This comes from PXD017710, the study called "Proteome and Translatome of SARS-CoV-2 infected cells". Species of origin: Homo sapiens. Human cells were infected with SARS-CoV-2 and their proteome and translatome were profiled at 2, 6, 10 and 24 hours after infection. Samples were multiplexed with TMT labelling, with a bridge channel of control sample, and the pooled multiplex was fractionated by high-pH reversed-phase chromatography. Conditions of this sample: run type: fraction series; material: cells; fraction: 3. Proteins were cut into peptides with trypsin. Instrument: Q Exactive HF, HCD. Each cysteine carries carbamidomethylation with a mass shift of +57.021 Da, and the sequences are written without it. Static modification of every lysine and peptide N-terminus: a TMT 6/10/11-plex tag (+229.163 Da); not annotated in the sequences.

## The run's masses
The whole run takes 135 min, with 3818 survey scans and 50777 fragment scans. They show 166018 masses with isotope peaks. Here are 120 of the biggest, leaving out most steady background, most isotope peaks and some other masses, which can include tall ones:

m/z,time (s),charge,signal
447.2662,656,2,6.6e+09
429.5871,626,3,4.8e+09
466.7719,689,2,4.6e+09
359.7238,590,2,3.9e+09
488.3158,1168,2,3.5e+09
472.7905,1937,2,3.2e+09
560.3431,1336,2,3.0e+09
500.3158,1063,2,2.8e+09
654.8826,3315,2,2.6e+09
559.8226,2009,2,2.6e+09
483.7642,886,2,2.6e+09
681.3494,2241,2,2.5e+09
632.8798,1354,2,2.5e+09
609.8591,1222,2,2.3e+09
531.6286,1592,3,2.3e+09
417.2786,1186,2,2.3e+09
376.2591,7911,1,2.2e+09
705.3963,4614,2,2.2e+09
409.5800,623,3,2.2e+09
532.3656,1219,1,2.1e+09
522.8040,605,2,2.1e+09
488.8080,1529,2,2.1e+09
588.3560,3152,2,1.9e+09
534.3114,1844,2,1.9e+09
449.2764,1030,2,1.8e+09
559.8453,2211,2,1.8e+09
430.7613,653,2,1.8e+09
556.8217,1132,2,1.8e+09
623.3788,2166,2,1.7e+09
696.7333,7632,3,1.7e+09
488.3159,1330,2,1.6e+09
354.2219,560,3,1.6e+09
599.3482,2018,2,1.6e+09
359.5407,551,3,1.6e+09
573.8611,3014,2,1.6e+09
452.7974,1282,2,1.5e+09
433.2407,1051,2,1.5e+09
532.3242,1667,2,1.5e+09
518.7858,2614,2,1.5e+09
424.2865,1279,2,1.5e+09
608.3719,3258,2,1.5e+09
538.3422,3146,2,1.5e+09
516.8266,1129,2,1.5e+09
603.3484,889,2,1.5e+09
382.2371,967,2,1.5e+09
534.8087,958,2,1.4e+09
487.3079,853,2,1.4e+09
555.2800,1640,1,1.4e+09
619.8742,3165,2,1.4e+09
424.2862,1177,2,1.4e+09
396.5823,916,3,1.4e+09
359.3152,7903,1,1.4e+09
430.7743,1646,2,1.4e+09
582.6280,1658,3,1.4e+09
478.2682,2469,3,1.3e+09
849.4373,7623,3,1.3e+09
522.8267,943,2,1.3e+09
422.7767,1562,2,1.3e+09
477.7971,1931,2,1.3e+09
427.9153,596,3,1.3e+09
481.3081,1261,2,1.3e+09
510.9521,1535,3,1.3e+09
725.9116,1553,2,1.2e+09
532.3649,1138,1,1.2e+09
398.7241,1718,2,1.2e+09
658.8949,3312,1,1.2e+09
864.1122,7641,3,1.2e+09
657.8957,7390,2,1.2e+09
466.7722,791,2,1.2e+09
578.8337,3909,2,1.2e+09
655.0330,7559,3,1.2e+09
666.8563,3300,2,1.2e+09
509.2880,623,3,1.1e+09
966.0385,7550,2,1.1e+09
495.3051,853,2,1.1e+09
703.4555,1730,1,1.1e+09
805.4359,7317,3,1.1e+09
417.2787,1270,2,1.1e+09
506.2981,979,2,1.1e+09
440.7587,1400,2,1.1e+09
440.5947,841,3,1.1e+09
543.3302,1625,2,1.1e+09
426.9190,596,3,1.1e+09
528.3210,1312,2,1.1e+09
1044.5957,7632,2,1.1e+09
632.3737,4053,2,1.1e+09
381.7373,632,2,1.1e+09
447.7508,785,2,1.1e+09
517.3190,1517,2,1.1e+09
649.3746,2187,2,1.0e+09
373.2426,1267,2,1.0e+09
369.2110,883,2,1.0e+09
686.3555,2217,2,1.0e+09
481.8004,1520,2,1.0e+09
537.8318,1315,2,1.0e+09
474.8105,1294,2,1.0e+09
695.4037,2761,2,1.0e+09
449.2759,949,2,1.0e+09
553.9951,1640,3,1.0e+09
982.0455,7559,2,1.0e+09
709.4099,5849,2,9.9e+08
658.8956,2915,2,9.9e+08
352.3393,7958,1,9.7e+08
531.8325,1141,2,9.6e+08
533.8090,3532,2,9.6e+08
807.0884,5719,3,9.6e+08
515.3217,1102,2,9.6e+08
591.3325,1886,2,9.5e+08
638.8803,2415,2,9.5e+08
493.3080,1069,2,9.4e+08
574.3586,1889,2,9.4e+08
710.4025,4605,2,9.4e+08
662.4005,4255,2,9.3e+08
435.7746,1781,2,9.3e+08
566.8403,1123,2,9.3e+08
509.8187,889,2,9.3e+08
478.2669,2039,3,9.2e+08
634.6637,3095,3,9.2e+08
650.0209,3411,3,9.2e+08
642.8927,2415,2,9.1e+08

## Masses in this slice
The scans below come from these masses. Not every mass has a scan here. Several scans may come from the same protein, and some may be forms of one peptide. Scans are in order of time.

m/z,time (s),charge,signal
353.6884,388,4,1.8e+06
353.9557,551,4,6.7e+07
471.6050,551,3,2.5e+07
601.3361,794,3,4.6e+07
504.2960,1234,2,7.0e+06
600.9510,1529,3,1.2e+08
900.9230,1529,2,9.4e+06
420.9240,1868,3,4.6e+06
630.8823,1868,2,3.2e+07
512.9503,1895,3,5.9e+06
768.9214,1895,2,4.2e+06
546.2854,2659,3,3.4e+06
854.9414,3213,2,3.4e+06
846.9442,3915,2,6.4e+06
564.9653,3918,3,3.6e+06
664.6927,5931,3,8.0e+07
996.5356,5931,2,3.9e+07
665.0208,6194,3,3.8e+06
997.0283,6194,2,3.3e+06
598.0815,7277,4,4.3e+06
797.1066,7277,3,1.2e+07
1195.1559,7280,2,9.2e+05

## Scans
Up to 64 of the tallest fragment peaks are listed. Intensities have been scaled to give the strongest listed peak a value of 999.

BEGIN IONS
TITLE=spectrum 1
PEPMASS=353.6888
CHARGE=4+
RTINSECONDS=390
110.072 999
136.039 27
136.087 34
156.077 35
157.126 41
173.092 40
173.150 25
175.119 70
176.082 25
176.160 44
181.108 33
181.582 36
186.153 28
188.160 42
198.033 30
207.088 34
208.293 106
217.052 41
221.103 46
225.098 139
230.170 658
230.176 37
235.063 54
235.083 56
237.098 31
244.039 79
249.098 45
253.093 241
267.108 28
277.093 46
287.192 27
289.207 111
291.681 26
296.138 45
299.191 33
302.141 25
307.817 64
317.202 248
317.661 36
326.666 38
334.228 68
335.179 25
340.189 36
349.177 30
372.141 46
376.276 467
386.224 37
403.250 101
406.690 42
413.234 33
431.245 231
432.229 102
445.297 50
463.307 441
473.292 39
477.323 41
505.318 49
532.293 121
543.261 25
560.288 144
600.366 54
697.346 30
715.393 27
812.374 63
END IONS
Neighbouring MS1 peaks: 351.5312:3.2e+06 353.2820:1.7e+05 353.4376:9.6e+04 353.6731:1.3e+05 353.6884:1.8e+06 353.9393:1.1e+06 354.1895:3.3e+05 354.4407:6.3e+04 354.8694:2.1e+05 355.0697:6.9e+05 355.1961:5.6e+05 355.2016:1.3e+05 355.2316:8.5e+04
Call: SNEHDHSK
Estimated confidence: secure
From: Peptidyl-prolyl cis-trans isomerase G (PPIG, Q13427)
Peaks accounted for: 376.276 is y1, 463.307 is y2, 600.366 is y3, 715.393 is y4, 317.202 is b1, 431.245 is b2, 560.288 is b3, 697.346 is b4, 349.177 is b4^2, 812.374 is b5, 406.690 is b5^2, 445.297 is y2-H2O, 291.681 is y3-H2O^2, 413.234 is b2-H2O, 543.261 is b3-NH3, 289.207 is a1, 403.250 is a2, 532.293 is a3, 207.088 is int HS-H2O, 225.098 is int HS, 249.098 is int EH-H2O, 253.093 is int HD, 267.108 is int EH, 110.072 is imm H, 230.170 is whole tag

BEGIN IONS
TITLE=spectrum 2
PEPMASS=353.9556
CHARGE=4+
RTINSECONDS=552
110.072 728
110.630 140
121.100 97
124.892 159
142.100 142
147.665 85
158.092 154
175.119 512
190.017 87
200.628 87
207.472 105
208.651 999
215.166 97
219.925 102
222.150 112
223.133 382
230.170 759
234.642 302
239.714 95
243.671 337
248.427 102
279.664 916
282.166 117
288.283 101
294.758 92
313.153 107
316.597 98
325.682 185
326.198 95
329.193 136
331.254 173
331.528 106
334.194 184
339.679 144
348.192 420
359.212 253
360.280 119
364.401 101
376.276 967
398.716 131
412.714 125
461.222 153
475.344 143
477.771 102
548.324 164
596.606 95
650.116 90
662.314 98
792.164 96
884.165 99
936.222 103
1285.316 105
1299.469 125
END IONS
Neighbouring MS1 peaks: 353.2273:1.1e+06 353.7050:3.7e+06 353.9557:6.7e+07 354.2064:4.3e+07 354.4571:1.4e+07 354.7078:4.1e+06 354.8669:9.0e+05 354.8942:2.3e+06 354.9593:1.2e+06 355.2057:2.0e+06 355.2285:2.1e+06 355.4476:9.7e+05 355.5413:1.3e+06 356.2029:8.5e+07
Call: GRDHENVK
Estimated confidence: secure
From: Peptidyl-prolyl cis-trans isomerase G (PPIG, Q13427)
Peaks accounted for: 376.276 is y1, 475.344 is y2, 222.150 is b2^2, 279.664 is b3^2, 348.192 is b4^2, 412.714 is b5^2, 339.679 is b4-NH3^2, 461.222 is b6-NH3^2, 110.072 is imm H, 230.170 is whole tag

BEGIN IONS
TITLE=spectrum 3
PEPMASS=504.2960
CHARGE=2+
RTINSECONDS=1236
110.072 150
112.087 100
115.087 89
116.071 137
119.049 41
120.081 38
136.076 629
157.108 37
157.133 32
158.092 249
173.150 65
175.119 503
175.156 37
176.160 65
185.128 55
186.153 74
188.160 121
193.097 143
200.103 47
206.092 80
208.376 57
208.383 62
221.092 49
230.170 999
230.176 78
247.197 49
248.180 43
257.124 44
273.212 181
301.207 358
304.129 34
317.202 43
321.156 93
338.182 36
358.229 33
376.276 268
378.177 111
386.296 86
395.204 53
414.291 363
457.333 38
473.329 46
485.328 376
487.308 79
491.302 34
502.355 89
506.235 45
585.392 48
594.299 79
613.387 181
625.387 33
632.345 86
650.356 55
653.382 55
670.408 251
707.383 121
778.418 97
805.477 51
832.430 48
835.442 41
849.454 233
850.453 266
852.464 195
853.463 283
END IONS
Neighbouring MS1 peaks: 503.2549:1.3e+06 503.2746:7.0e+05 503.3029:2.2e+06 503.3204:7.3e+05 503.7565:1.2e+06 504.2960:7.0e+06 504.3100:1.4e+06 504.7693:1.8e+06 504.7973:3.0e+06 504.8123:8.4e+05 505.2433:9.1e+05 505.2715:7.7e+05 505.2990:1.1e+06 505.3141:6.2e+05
Call: ALAQGYR
Estimated confidence: secure
From: 2-methoxy-6-polyprenyl-1,4-benzoquinol methylase, mitochondrial (COQ5, Q5HYK3)
Peaks accounted for: 175.119 is y1, 338.182 is y2, 395.204 is y3, 594.299 is y5, 707.383 is y6, 301.207 is b1, 414.291 is b2, 485.328 is b3, 613.387 is b4, 670.408 is b5, 157.108 is y1-H2O, 158.092 is y1-NH3, 321.156 is y2-NH3, 378.177 is y3-NH3, 506.235 is y4-NH3, 653.382 is b5-NH3, 273.212 is a1, 386.296 is a2, 457.333 is a3, 585.392 is a4, 157.133 is int LA-CO, 185.128 is int LA, 193.097 is int GY-CO, 200.103 is int AQ, 221.092 is int GY, 257.124 is int AQG, 112.087 is imm R-NH3, 136.076 is imm Y, 230.170 is whole tag

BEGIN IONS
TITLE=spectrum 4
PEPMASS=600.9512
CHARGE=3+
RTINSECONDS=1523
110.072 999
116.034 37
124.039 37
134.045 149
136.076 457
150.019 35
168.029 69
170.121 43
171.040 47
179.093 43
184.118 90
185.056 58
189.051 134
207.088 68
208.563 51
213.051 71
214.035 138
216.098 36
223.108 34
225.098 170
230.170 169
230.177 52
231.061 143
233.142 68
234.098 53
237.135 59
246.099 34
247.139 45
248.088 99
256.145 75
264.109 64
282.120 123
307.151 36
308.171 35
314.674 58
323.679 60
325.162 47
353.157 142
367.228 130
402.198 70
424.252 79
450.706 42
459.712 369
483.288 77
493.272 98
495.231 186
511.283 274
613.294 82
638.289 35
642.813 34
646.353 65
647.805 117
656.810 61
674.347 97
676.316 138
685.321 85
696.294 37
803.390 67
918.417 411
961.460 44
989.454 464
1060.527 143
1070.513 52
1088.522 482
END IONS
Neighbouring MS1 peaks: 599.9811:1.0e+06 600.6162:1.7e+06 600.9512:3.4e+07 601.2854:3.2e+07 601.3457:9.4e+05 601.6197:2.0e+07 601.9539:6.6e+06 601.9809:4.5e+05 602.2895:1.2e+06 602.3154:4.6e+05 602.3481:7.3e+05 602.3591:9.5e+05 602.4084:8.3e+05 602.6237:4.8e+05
Call: HGSYEDAVHSGALND
Estimated confidence: secure
From: T-complex protein 1 subunit alpha (TCP1, P17987)
Peaks accounted for: 134.045 is y1, 248.088 is y2, 367.228 is b1, 184.118 is b1^2, 424.252 is b2, 511.283 is b3, 256.145 is b3^2, 674.347 is b4, 803.390 is b5, 402.198 is b5^2, 918.417 is b6, 459.712 is b6^2, 989.454 is b7, 495.231 is b7^2, 1088.522 is b8, 613.294 is b9^2, 656.810 is b10^2, 685.321 is b11^2, 116.034 is y1-H2O, 231.061 is y2-NH3, 696.294 is y7-NH3, 493.272 is b3-H2O, 247.139 is b3-H2O^2, 450.706 is b6-H2O^2, 1070.513 is b8-H2O, 647.805 is b10-H2O^2, 676.316 is b11-H2O^2, 483.288 is a3, 646.353 is a4, 961.460 is a7, 1060.527 is a8, 207.088 is int HS-H2O, 216.098 is int SGA, 225.098 is int HS, 237.135 is int VH, 264.109 is int HSG-H2O, 282.120 is int HSG, 308.171 is int AVH, 353.157 is int HSGA, 110.072 is imm H, 136.076 is imm Y, 230.170 is whole tag

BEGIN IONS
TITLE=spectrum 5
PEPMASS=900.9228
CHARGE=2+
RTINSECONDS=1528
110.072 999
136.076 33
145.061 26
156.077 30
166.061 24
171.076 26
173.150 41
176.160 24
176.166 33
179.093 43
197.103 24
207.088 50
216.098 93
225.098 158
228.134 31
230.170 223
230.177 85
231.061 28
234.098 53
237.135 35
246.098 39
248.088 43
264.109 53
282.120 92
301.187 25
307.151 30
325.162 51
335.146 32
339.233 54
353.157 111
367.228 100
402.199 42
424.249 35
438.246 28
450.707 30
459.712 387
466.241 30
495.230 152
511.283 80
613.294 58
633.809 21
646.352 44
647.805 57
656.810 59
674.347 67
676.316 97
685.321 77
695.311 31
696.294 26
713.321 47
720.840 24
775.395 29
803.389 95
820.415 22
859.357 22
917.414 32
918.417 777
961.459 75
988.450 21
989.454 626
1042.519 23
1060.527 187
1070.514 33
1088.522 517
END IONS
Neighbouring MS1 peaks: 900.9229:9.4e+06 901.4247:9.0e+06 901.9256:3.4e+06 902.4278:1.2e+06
Same neutral mass as scan 4, in a different charge state and at about the same time. Recurring here: scan 4's b6, b7, b7^2, b8, b9^2, b10^2, b11^2 and y2.
Call: HGSYEDAVHSGALND
Estimated confidence: secure
From: T-complex protein 1 subunit alpha (TCP1, P17987)
Peaks accounted for: 248.088 is y2, 713.321 is y7, 367.228 is b1, 424.249 is b2, 511.283 is b3, 674.347 is b4, 803.389 is b5, 918.417 is b6, 989.454 is b7, 495.230 is b7^2, 1088.522 is b8, 613.294 is b9^2, 656.810 is b10^2, 685.321 is b11^2, 720.840 is b12^2, 231.061 is y2-NH3, 695.311 is y7-H2O, 696.294 is y7-NH3, 1070.514 is b8-H2O, 647.805 is b10-H2O^2, 676.316 is b11-H2O^2, 339.233 is a1, 646.352 is a4, 775.395 is a5, 961.459 is a7, 1060.527 is a8, 145.061 is int GS, 197.103 is int HS-CO, 207.088 is int HS-H2O, 216.098 is int SGA, 225.098 is int HS, 228.134 is int LN, 237.135 is int VH, 264.109 is int HSG-H2O, 282.120 is int HSG, 353.157 is int HSGA, 110.072 is imm H, 136.076 is imm Y, 230.170 is whole tag

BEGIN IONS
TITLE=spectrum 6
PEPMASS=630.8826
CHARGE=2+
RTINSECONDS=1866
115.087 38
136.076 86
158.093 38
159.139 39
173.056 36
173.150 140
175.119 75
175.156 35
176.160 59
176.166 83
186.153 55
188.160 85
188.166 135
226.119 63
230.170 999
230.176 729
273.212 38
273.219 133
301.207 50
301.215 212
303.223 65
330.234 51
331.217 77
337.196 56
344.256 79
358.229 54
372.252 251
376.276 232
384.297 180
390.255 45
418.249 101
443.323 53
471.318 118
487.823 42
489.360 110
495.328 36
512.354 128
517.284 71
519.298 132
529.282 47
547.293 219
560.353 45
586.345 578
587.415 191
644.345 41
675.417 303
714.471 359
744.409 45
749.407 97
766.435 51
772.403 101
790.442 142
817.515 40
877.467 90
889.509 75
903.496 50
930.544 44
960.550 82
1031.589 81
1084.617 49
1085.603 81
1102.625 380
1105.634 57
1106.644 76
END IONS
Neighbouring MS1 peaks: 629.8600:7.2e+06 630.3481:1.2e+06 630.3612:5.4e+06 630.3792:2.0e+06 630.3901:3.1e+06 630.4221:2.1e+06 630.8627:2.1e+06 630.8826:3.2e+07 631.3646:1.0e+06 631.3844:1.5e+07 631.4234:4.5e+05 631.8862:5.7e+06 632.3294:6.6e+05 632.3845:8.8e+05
Call: TSEPQLK
Estimated confidence: secure
From: Uncharacterized protein C11orf98 (C11orf98, E9PRG8)
Peaks accounted for: 376.276 is y1, 489.360 is y2, 714.471 is y4, 930.544 is y6, 331.217 is b1, 418.249 is b2, 547.293 is b3, 644.345 is b4, 772.403 is b5, 529.282 is b3-H2O, 303.223 is a1, 390.255 is a2, 519.298 is a3, 744.409 is a5, 230.170 is whole tag

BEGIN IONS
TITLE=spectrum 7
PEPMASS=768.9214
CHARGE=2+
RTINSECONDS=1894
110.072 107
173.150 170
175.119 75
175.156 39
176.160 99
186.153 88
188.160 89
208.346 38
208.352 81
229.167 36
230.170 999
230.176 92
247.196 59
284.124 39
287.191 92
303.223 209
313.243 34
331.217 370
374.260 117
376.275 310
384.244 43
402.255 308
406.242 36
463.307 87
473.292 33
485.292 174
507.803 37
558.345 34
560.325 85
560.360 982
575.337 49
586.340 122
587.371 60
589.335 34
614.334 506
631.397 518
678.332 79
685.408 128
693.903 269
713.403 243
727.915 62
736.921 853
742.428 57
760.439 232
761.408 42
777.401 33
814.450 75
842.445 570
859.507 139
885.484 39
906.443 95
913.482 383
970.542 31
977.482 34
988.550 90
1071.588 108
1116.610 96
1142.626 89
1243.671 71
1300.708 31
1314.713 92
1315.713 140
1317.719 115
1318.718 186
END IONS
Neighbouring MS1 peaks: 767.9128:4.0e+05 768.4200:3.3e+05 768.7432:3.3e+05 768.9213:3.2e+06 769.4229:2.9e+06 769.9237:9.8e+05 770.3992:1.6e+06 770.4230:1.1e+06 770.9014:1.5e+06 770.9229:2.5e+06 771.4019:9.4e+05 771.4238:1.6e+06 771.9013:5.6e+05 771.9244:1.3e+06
Call: TAM[Oxidation]EVEAPSK
Estimated confidence: secure
From: Uncharacterized protein C11orf98 (C11orf98, E9PRG8)
Peaks accounted for: 376.275 is y1, 463.307 is y2, 560.360 is y3, 631.397 is y4, 760.439 is y5, 859.507 is y6, 988.550 is y7, 331.217 is b1, 402.255 is b2, 678.332 is b4, 777.401 is b5, 906.443 is b6, 977.482 is b7, 742.428 is y5-H2O, 970.542 is y7-H2O, 1071.588 is y8-CH4SO, 1142.626 is y9-CH4SO, 384.244 is b2-H2O, 485.292 is b3-CH4SO, 614.334 is b4-CH4SO, 713.403 is b5-CH4SO, 842.445 is b6-CH4SO, 913.482 is b7-CH4SO, 303.223 is a1, 374.260 is a2, 736.921 is precursor-CH4SO^2, 230.170 is whole tag

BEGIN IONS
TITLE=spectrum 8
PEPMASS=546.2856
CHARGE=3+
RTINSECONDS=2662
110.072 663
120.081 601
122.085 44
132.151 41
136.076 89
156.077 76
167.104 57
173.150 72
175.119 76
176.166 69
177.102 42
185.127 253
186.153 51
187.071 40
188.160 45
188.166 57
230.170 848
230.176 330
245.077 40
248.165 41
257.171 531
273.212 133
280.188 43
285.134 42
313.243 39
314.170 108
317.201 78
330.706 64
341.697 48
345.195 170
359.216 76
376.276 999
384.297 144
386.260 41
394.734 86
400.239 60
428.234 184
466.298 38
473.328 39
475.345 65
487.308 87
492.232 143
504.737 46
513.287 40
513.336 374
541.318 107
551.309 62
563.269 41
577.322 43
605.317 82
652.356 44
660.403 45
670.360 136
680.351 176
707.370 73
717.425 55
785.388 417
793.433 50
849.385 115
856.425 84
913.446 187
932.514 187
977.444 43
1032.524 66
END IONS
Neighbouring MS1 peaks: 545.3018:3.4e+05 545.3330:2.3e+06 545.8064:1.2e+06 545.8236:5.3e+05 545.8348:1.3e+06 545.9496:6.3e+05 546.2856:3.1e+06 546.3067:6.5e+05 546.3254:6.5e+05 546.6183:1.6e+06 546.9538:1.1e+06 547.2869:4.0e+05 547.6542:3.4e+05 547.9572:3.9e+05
Call: DM[Oxidation]IEDAGFHK
Estimated confidence: secure
From: 2-methoxy-6-polyprenyl-1,4-benzoquinol methylase, mitochondrial (COQ5, Q5HYK3)
Peaks accounted for: 376.276 is y1, 513.336 is y2, 257.171 is y2^2, 660.403 is y3, 330.706 is y3^2, 717.425 is y4, 359.216 is y4^2, 394.734 is y5^2, 1032.524 is y7, 345.195 is b1, 492.232 is b2, 605.317 is b3, 849.385 is b5, 977.444 is b7, 428.234 is b2-CH4SO, 541.318 is b3-CH4SO, 670.360 is b4-CH4SO, 785.388 is b5-CH4SO, 856.425 is b6-CH4SO, 913.446 is b7-CH4SO, 317.201 is a1, 577.322 is a3, 187.071 is int DA, 245.077 is int ED, 285.134 is int FH, 110.072 is imm H, 120.081 is imm F, 230.170 is whole tag

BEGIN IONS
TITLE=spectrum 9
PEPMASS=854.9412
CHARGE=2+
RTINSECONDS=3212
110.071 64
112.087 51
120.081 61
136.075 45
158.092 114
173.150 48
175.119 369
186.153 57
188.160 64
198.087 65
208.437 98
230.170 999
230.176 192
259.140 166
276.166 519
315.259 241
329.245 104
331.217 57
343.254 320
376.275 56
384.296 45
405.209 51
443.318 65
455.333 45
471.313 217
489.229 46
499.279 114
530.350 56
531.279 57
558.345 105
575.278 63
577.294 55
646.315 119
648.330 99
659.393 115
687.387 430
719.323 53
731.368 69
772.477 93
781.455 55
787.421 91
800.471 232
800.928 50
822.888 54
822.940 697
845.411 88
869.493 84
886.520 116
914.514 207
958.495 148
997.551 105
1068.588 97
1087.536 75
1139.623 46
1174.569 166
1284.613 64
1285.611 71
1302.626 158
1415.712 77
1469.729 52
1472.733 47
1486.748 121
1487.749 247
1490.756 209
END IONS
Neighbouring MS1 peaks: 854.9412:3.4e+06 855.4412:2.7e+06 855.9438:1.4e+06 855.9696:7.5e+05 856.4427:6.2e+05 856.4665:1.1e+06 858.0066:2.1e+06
Call: LQSEINM[Oxidation]AATETR
Estimated confidence: secure
From: Periplakin (PPL, O60437)
Peaks accounted for: 175.119 is y1, 276.166 is y2, 405.209 is y3, 577.294 is y5, 648.330 is y6, 343.254 is b1, 471.313 is b2, 558.345 is b3, 687.387 is b4, 800.471 is b5, 914.514 is b6, 158.092 is y1-NH3, 259.140 is y2-NH3, 489.229 is y4-NH3, 731.368 is y7-CH4SO, 845.411 is y8-CH4SO, 958.495 is y9-CH4SO, 1087.536 is y10-CH4SO, 1174.569 is y11-CH4SO, 1302.626 is y12-CH4SO, 997.551 is b7-CH4SO, 1068.588 is b8-CH4SO, 1139.623 is b9-CH4SO, 1415.712 is b11-H2O, 315.259 is a1, 443.318 is a2, 530.350 is a3, 659.393 is a4, 772.477 is a5, 886.520 is a6, 822.940 is precursor-CH4SO^2, 112.087 is imm R-NH3, 230.170 is whole tag

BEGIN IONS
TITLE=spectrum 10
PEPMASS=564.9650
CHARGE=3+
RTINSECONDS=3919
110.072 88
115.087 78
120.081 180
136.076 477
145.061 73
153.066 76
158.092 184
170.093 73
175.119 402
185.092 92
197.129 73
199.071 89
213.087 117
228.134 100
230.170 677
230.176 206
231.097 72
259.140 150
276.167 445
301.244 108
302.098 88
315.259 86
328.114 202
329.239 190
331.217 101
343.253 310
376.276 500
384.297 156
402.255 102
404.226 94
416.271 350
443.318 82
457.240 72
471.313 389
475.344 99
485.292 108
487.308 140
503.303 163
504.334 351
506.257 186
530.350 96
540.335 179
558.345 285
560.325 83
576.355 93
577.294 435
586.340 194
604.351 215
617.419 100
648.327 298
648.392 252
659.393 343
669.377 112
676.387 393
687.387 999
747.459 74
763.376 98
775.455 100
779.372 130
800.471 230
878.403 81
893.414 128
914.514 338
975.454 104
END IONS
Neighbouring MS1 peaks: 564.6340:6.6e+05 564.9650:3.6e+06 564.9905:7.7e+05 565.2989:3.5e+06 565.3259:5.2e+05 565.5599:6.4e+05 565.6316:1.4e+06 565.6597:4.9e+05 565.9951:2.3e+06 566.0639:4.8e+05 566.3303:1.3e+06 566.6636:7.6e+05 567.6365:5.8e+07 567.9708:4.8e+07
Against scan 9, this peptide measures about 15.99 Da lighter. The peaks in common include that scan's b3, b4, b5, b6, y1, y2, y5 and y6.
Call: LQSEINMAATETR
Estimated confidence: secure
From: Periplakin (PPL, O60437)
Peaks accounted for: 175.119 is y1, 276.167 is y2, 506.257 is y4, 577.294 is y5, 648.327 is y6, 779.372 is y7, 893.414 is y8, 343.253 is b1, 471.313 is b2, 558.345 is b3, 687.387 is b4, 800.471 is b5, 914.514 is b6, 158.092 is y1-NH3, 259.140 is y2-NH3, 540.335 is b3-H2O, 669.377 is b4-H2O, 315.259 is a1, 443.318 is a2, 530.350 is a3, 659.393 is a4, 213.087 is int TE-H2O, 228.134 is int IN, 231.097 is int TE, 230.170 is whole tag

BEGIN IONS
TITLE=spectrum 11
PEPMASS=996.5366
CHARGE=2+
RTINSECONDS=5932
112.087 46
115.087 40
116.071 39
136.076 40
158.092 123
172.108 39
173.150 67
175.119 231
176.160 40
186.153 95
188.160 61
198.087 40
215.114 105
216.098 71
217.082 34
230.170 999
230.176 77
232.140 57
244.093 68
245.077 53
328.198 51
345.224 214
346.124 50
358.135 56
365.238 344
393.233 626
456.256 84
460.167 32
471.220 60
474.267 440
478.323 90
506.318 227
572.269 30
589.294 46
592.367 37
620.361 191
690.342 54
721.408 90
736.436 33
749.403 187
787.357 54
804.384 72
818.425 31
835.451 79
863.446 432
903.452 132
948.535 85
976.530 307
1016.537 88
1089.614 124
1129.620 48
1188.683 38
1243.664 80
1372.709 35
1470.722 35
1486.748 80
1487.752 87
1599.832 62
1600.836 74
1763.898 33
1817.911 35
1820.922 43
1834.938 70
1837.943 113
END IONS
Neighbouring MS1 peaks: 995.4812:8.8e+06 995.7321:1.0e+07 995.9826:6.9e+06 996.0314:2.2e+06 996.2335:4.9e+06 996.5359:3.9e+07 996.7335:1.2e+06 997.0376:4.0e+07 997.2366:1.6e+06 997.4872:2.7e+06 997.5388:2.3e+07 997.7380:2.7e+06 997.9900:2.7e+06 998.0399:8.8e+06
Call: YINENLIVNTDELGR
Estimated confidence: secure
From: T-complex protein 1 subunit alpha (TCP1, P17987)
Peaks accounted for: 175.119 is y1, 232.140 is y2, 345.224 is y3, 474.267 is y4, 589.294 is y5, 690.342 is y6, 804.384 is y7, 903.452 is y8, 1016.537 is y9, 1129.620 is y10, 1243.664 is y11, 1372.709 is y12, 1486.748 is y13, 1599.832 is y14, 393.233 is b1, 506.318 is b2, 620.361 is b3, 749.403 is b4, 863.446 is b5, 976.530 is b6, 1089.614 is b7, 1188.683 is b8, 158.092 is y1-NH3, 215.114 is y2-NH3, 328.198 is y3-NH3, 456.256 is y4-H2O, 572.269 is y5-NH3, 787.357 is y7-NH3, 365.238 is a1, 478.323 is a2, 592.367 is a3, 721.408 is a4, 835.451 is a5, 948.535 is a6, 198.087 is int NT-H2O, 216.098 is int NT, 217.082 is int TD, 244.093 is int NE, 245.077 is int DE, 346.124 is int TDE, 358.135 is int NEN, 460.167 is int NTDE, 471.220 is int INEN, 112.087 is imm R-NH3, 136.076 is imm Y, 230.170 is whole tag, 1487.752 is y13+i, 1600.836 is y14+i

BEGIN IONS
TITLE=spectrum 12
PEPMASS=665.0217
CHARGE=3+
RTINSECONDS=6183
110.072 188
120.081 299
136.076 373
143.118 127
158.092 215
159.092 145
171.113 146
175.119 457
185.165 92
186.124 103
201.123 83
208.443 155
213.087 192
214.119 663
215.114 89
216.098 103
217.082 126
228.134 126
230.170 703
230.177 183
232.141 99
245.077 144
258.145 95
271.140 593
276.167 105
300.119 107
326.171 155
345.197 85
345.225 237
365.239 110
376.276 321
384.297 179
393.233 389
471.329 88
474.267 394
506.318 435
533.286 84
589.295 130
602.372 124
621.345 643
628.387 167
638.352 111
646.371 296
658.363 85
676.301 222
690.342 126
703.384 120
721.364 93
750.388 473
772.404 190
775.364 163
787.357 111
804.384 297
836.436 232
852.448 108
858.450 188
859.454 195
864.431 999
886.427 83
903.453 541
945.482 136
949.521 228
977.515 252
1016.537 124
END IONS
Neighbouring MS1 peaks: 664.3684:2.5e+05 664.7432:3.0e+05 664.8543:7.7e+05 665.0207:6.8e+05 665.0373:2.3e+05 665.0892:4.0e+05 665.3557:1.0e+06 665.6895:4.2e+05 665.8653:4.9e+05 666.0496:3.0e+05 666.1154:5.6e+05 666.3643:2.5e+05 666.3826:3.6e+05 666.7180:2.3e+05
Against scan 11, the neutral mass is about 0.98 Da heavier. Shared peaks include scan 11's y2, y3, y4, y5, y6, y7, y8 and y9. Shifted by that mass: that scan's b3 to 621.345, b4 to 750.388, b5 to 864.431, b6 to 977.515.
Call: YIN[Deamidated]ENLIVNTDELGR
Estimated confidence: secure
From: T-complex protein 1 subunit alpha (TCP1, P17987)
Peaks accounted for: 175.119 is y1, 232.141 is y2, 345.225 is y3, 474.267 is y4, 589.295 is y5, 690.342 is y6, 804.384 is y7, 903.453 is y8, 1016.537 is y9, 393.233 is b1, 506.318 is b2, 621.345 is b3, 750.388 is b4, 864.431 is b5, 977.515 is b6, 158.092 is y1-NH3, 215.114 is y2-NH3, 787.357 is y7-NH3, 886.427 is y8-NH3, 365.239 is a1, 836.436 is a5, 949.521 is a6, 143.118 is int LG-CO, 171.113 is int LG, 186.124 is int VN-CO, 214.119 is int VN, 216.098 is int NT, 217.082 is int TD, 228.134 is int NL, 245.077 is int N[Deamidated]E, 136.076 is imm Y, 230.170 is whole tag

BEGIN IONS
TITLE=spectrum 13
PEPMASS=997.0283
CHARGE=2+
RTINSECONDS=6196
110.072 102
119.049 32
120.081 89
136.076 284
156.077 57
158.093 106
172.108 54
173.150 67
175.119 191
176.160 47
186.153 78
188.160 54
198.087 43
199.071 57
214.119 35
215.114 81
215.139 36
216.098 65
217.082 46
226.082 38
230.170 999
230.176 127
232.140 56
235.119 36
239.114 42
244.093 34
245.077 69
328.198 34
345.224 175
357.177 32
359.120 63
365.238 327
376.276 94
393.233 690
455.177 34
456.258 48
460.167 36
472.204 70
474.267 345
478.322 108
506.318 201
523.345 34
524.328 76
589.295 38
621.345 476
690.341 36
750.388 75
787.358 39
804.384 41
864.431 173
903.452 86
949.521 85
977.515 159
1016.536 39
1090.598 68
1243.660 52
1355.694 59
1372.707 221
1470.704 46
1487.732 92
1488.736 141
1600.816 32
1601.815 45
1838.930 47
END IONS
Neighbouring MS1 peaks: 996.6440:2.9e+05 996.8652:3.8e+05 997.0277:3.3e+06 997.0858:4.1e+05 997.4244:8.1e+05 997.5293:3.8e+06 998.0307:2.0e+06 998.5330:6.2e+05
Same neutral mass as scan 12, in a different charge state and at about the same time. Shared peaks include scan 12's y2, y3, y4, y5, y6, y7, y8 and y9.
Call: YIN[Deamidated]ENLIVNTDELGR
Estimated confidence: secure
From: T-complex protein 1 subunit alpha (TCP1, P17987)
Peaks accounted for: 175.119 is y1, 232.140 is y2, 345.224 is y3, 474.267 is y4, 589.295 is y5, 690.341 is y6, 804.384 is y7, 903.452 is y8, 1016.536 is y9, 1243.660 is y11, 1372.707 is y12, 1487.732 is y13, 1600.816 is y14, 393.233 is b1, 506.318 is b2, 621.345 is b3, 750.388 is b4, 864.431 is b5, 977.515 is b6, 1090.598 is b7, 158.093 is y1-NH3, 215.114 is y2-NH3, 328.198 is y3-NH3, 456.258 is y4-H2O, 787.358 is y7-NH3, 1470.704 is y13-NH3, 365.238 is a1, 478.322 is a2, 949.521 is a6, 198.087 is int NT-H2O, 199.071 is int TD-H2O, 214.119 is int VN, 216.098 is int NT, 217.082 is int TD, 226.082 is int EN-H2O, 244.093 is int EN, 245.077 is int N[Deamidated]E, 357.177 is int ENL, 359.120 is int N[Deamidated]EN, 460.167 is int NTDE, 472.204 is int IN[Deamidated]EN, 136.076 is imm Y, 230.170 is whole tag, 1488.736 is y13+i, 1601.815 is y14+i

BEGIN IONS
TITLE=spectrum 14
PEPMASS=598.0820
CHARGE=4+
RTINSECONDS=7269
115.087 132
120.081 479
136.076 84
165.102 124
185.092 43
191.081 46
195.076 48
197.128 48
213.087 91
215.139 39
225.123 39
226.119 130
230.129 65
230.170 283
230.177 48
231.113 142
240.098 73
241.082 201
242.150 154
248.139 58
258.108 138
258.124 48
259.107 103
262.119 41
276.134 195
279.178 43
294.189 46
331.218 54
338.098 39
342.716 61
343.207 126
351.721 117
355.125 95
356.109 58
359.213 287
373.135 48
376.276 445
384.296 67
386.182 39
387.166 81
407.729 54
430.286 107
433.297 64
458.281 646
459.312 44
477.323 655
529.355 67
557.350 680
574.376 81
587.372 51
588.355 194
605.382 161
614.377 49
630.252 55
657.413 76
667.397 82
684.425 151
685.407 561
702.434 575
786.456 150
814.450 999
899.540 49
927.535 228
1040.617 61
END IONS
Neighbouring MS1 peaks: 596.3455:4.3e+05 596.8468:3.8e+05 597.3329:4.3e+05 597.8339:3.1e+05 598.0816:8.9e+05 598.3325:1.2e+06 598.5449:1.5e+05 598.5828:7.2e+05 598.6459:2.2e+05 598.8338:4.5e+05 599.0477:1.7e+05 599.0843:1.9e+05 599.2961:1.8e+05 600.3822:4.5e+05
Call: EVVQEILQFQEDPQTK
Estimated confidence: secure
From: Periplakin (PPL, O60437)
Peaks accounted for: 376.276 is y1, 477.323 is y2, 605.382 is y3, 702.434 is y4, 351.721 is y4^2, 359.213 is b1, 458.281 is b2, 557.350 is b3, 685.407 is b4, 814.450 is b5, 927.535 is b6, 1040.617 is b7, 459.312 is y2-H2O, 587.372 is y3-H2O, 588.355 is y3-NH3, 294.189 is y3-H2O^2, 684.425 is y4-H2O, 342.716 is y4-H2O^2, 343.207 is y4-NH3^2, 667.397 is b4-H2O, 331.218 is a1, 430.286 is a2, 529.355 is a3, 657.413 is a4, 786.456 is a5, 899.540 is a6, 185.092 is int DP-CO, 213.087 is int DP, 226.119 is int PQ, 240.098 is int QE-H2O, 242.150 is int LQ, 248.139 is int QF-CO, 258.108 is int QE, 276.134 is int QF, 355.125 is int QED-H2O, 373.135 is int QED, 120.081 is imm F, 230.170 is whole tag

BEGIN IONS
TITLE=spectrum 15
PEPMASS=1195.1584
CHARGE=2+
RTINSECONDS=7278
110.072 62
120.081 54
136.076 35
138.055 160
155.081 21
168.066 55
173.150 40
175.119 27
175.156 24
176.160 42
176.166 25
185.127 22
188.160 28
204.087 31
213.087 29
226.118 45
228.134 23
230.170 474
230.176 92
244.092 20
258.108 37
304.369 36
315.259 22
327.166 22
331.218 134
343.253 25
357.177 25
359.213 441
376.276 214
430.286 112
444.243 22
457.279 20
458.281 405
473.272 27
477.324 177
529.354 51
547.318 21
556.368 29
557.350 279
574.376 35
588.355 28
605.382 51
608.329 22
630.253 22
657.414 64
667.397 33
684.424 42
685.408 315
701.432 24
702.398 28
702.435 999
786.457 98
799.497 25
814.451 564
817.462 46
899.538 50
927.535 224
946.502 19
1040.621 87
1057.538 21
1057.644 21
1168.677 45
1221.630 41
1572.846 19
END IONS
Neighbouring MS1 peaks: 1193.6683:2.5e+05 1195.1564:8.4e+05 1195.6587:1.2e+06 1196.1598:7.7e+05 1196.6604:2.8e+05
Same neutral mass as scan 14, at another charge and at about the same time. Shared peaks include that scan's b4, b5, b6, b7, y1, y2, y3 and y4.
Call: EVVQEILQFQEDPQTK
Estimated confidence: secure
From: Periplakin (PPL, O60437)
Peaks accounted for: 376.276 is y1, 477.324 is y2, 605.382 is y3, 702.435 is y4, 817.462 is y5, 946.502 is y6, 1221.630 is y8, 359.213 is b1, 458.281 is b2, 557.350 is b3, 685.408 is b4, 814.451 is b5, 927.535 is b6, 1040.621 is b7, 1168.677 is b8, 1572.846 is b11, 588.355 is y3-NH3, 684.424 is y4-H2O, 1057.538 is y7-NH3, 667.397 is b4-H2O, 331.218 is a1, 430.286 is a2, 529.354 is a3, 657.414 is a4, 786.457 is a5, 899.538 is a6, 213.087 is int DP, 226.118 is int PQ, 228.134 is int VQ, 258.108 is int QE, 327.166 is int PQT, 357.177 is int VQE, 120.081 is imm F, 230.170 is whole tag

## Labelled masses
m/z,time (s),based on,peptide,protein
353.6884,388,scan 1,SNEHDHSK,PPIG
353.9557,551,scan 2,GRDHENVK,PPIG
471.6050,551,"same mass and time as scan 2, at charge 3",GRDHENVK,PPIG
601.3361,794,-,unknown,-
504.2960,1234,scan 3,ALAQGYR,COQ5
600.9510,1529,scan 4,HGSYEDAVHSGALND,TCP1
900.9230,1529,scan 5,HGSYEDAVHSGALND,TCP1
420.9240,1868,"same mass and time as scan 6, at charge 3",TSEPQLK,C11orf98
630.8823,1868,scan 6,TSEPQLK,C11orf98
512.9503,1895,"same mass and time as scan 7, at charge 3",TAM[Oxidation]EVEAPSK,C11orf98
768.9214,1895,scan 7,TAM[Oxidation]EVEAPSK,C11orf98
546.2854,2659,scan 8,DM[Oxidation]IEDAGFHK,COQ5
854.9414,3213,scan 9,LQSEINM[Oxidation]AATETR,PPL
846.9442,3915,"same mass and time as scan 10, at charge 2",LQSEINMAATETR,PPL
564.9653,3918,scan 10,LQSEINMAATETR,PPL
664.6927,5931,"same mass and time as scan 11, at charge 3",YINENLIVNTDELGR,TCP1
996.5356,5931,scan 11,YINENLIVNTDELGR,TCP1
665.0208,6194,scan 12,YIN[Deamidated]ENLIVNTDELGR,TCP1
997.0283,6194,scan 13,YIN[Deamidated]ENLIVNTDELGR,TCP1
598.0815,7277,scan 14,EVVQEILQFQEDPQTK,PPL
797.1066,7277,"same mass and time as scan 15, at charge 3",EVVQEILQFQEDPQTK,PPL
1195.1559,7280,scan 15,EVVQEILQFQEDPQTK,PPL

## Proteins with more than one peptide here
- Scans 1 and 2: 2 peptides of Peptidyl-prolyl cis-trans isomerase G (PPIG, Q13427). These scans cover residues 491-498 and 527-534 of its 754 residues.
- Scans 3 and 8: 2 peptides of 2-methoxy-6-polyprenyl-1,4-benzoquinol methylase, mitochondrial (COQ5, Q5HYK3). These scans cover residues 184-190 and 299-308 of its 327 residues.
- Scans 4, 5, 11, 12 and 13: 2 peptides of T-complex protein 1 subunit alpha (TCP1, P17987). These scans cover residues 131-145 and 542-556 of its 556 residues.
- Scans 6 and 7: 2 peptides of Uncharacterized protein C11orf98 (C11orf98, E9PRG8). These scans cover residues 84-93 and 97-103 of its 123 residues.
- Scans 9, 10, 14 and 15: 2 peptides of Periplakin (PPL, O60437). These scans cover residues 1290-1305 and 1582-1594 of its 1756 residues.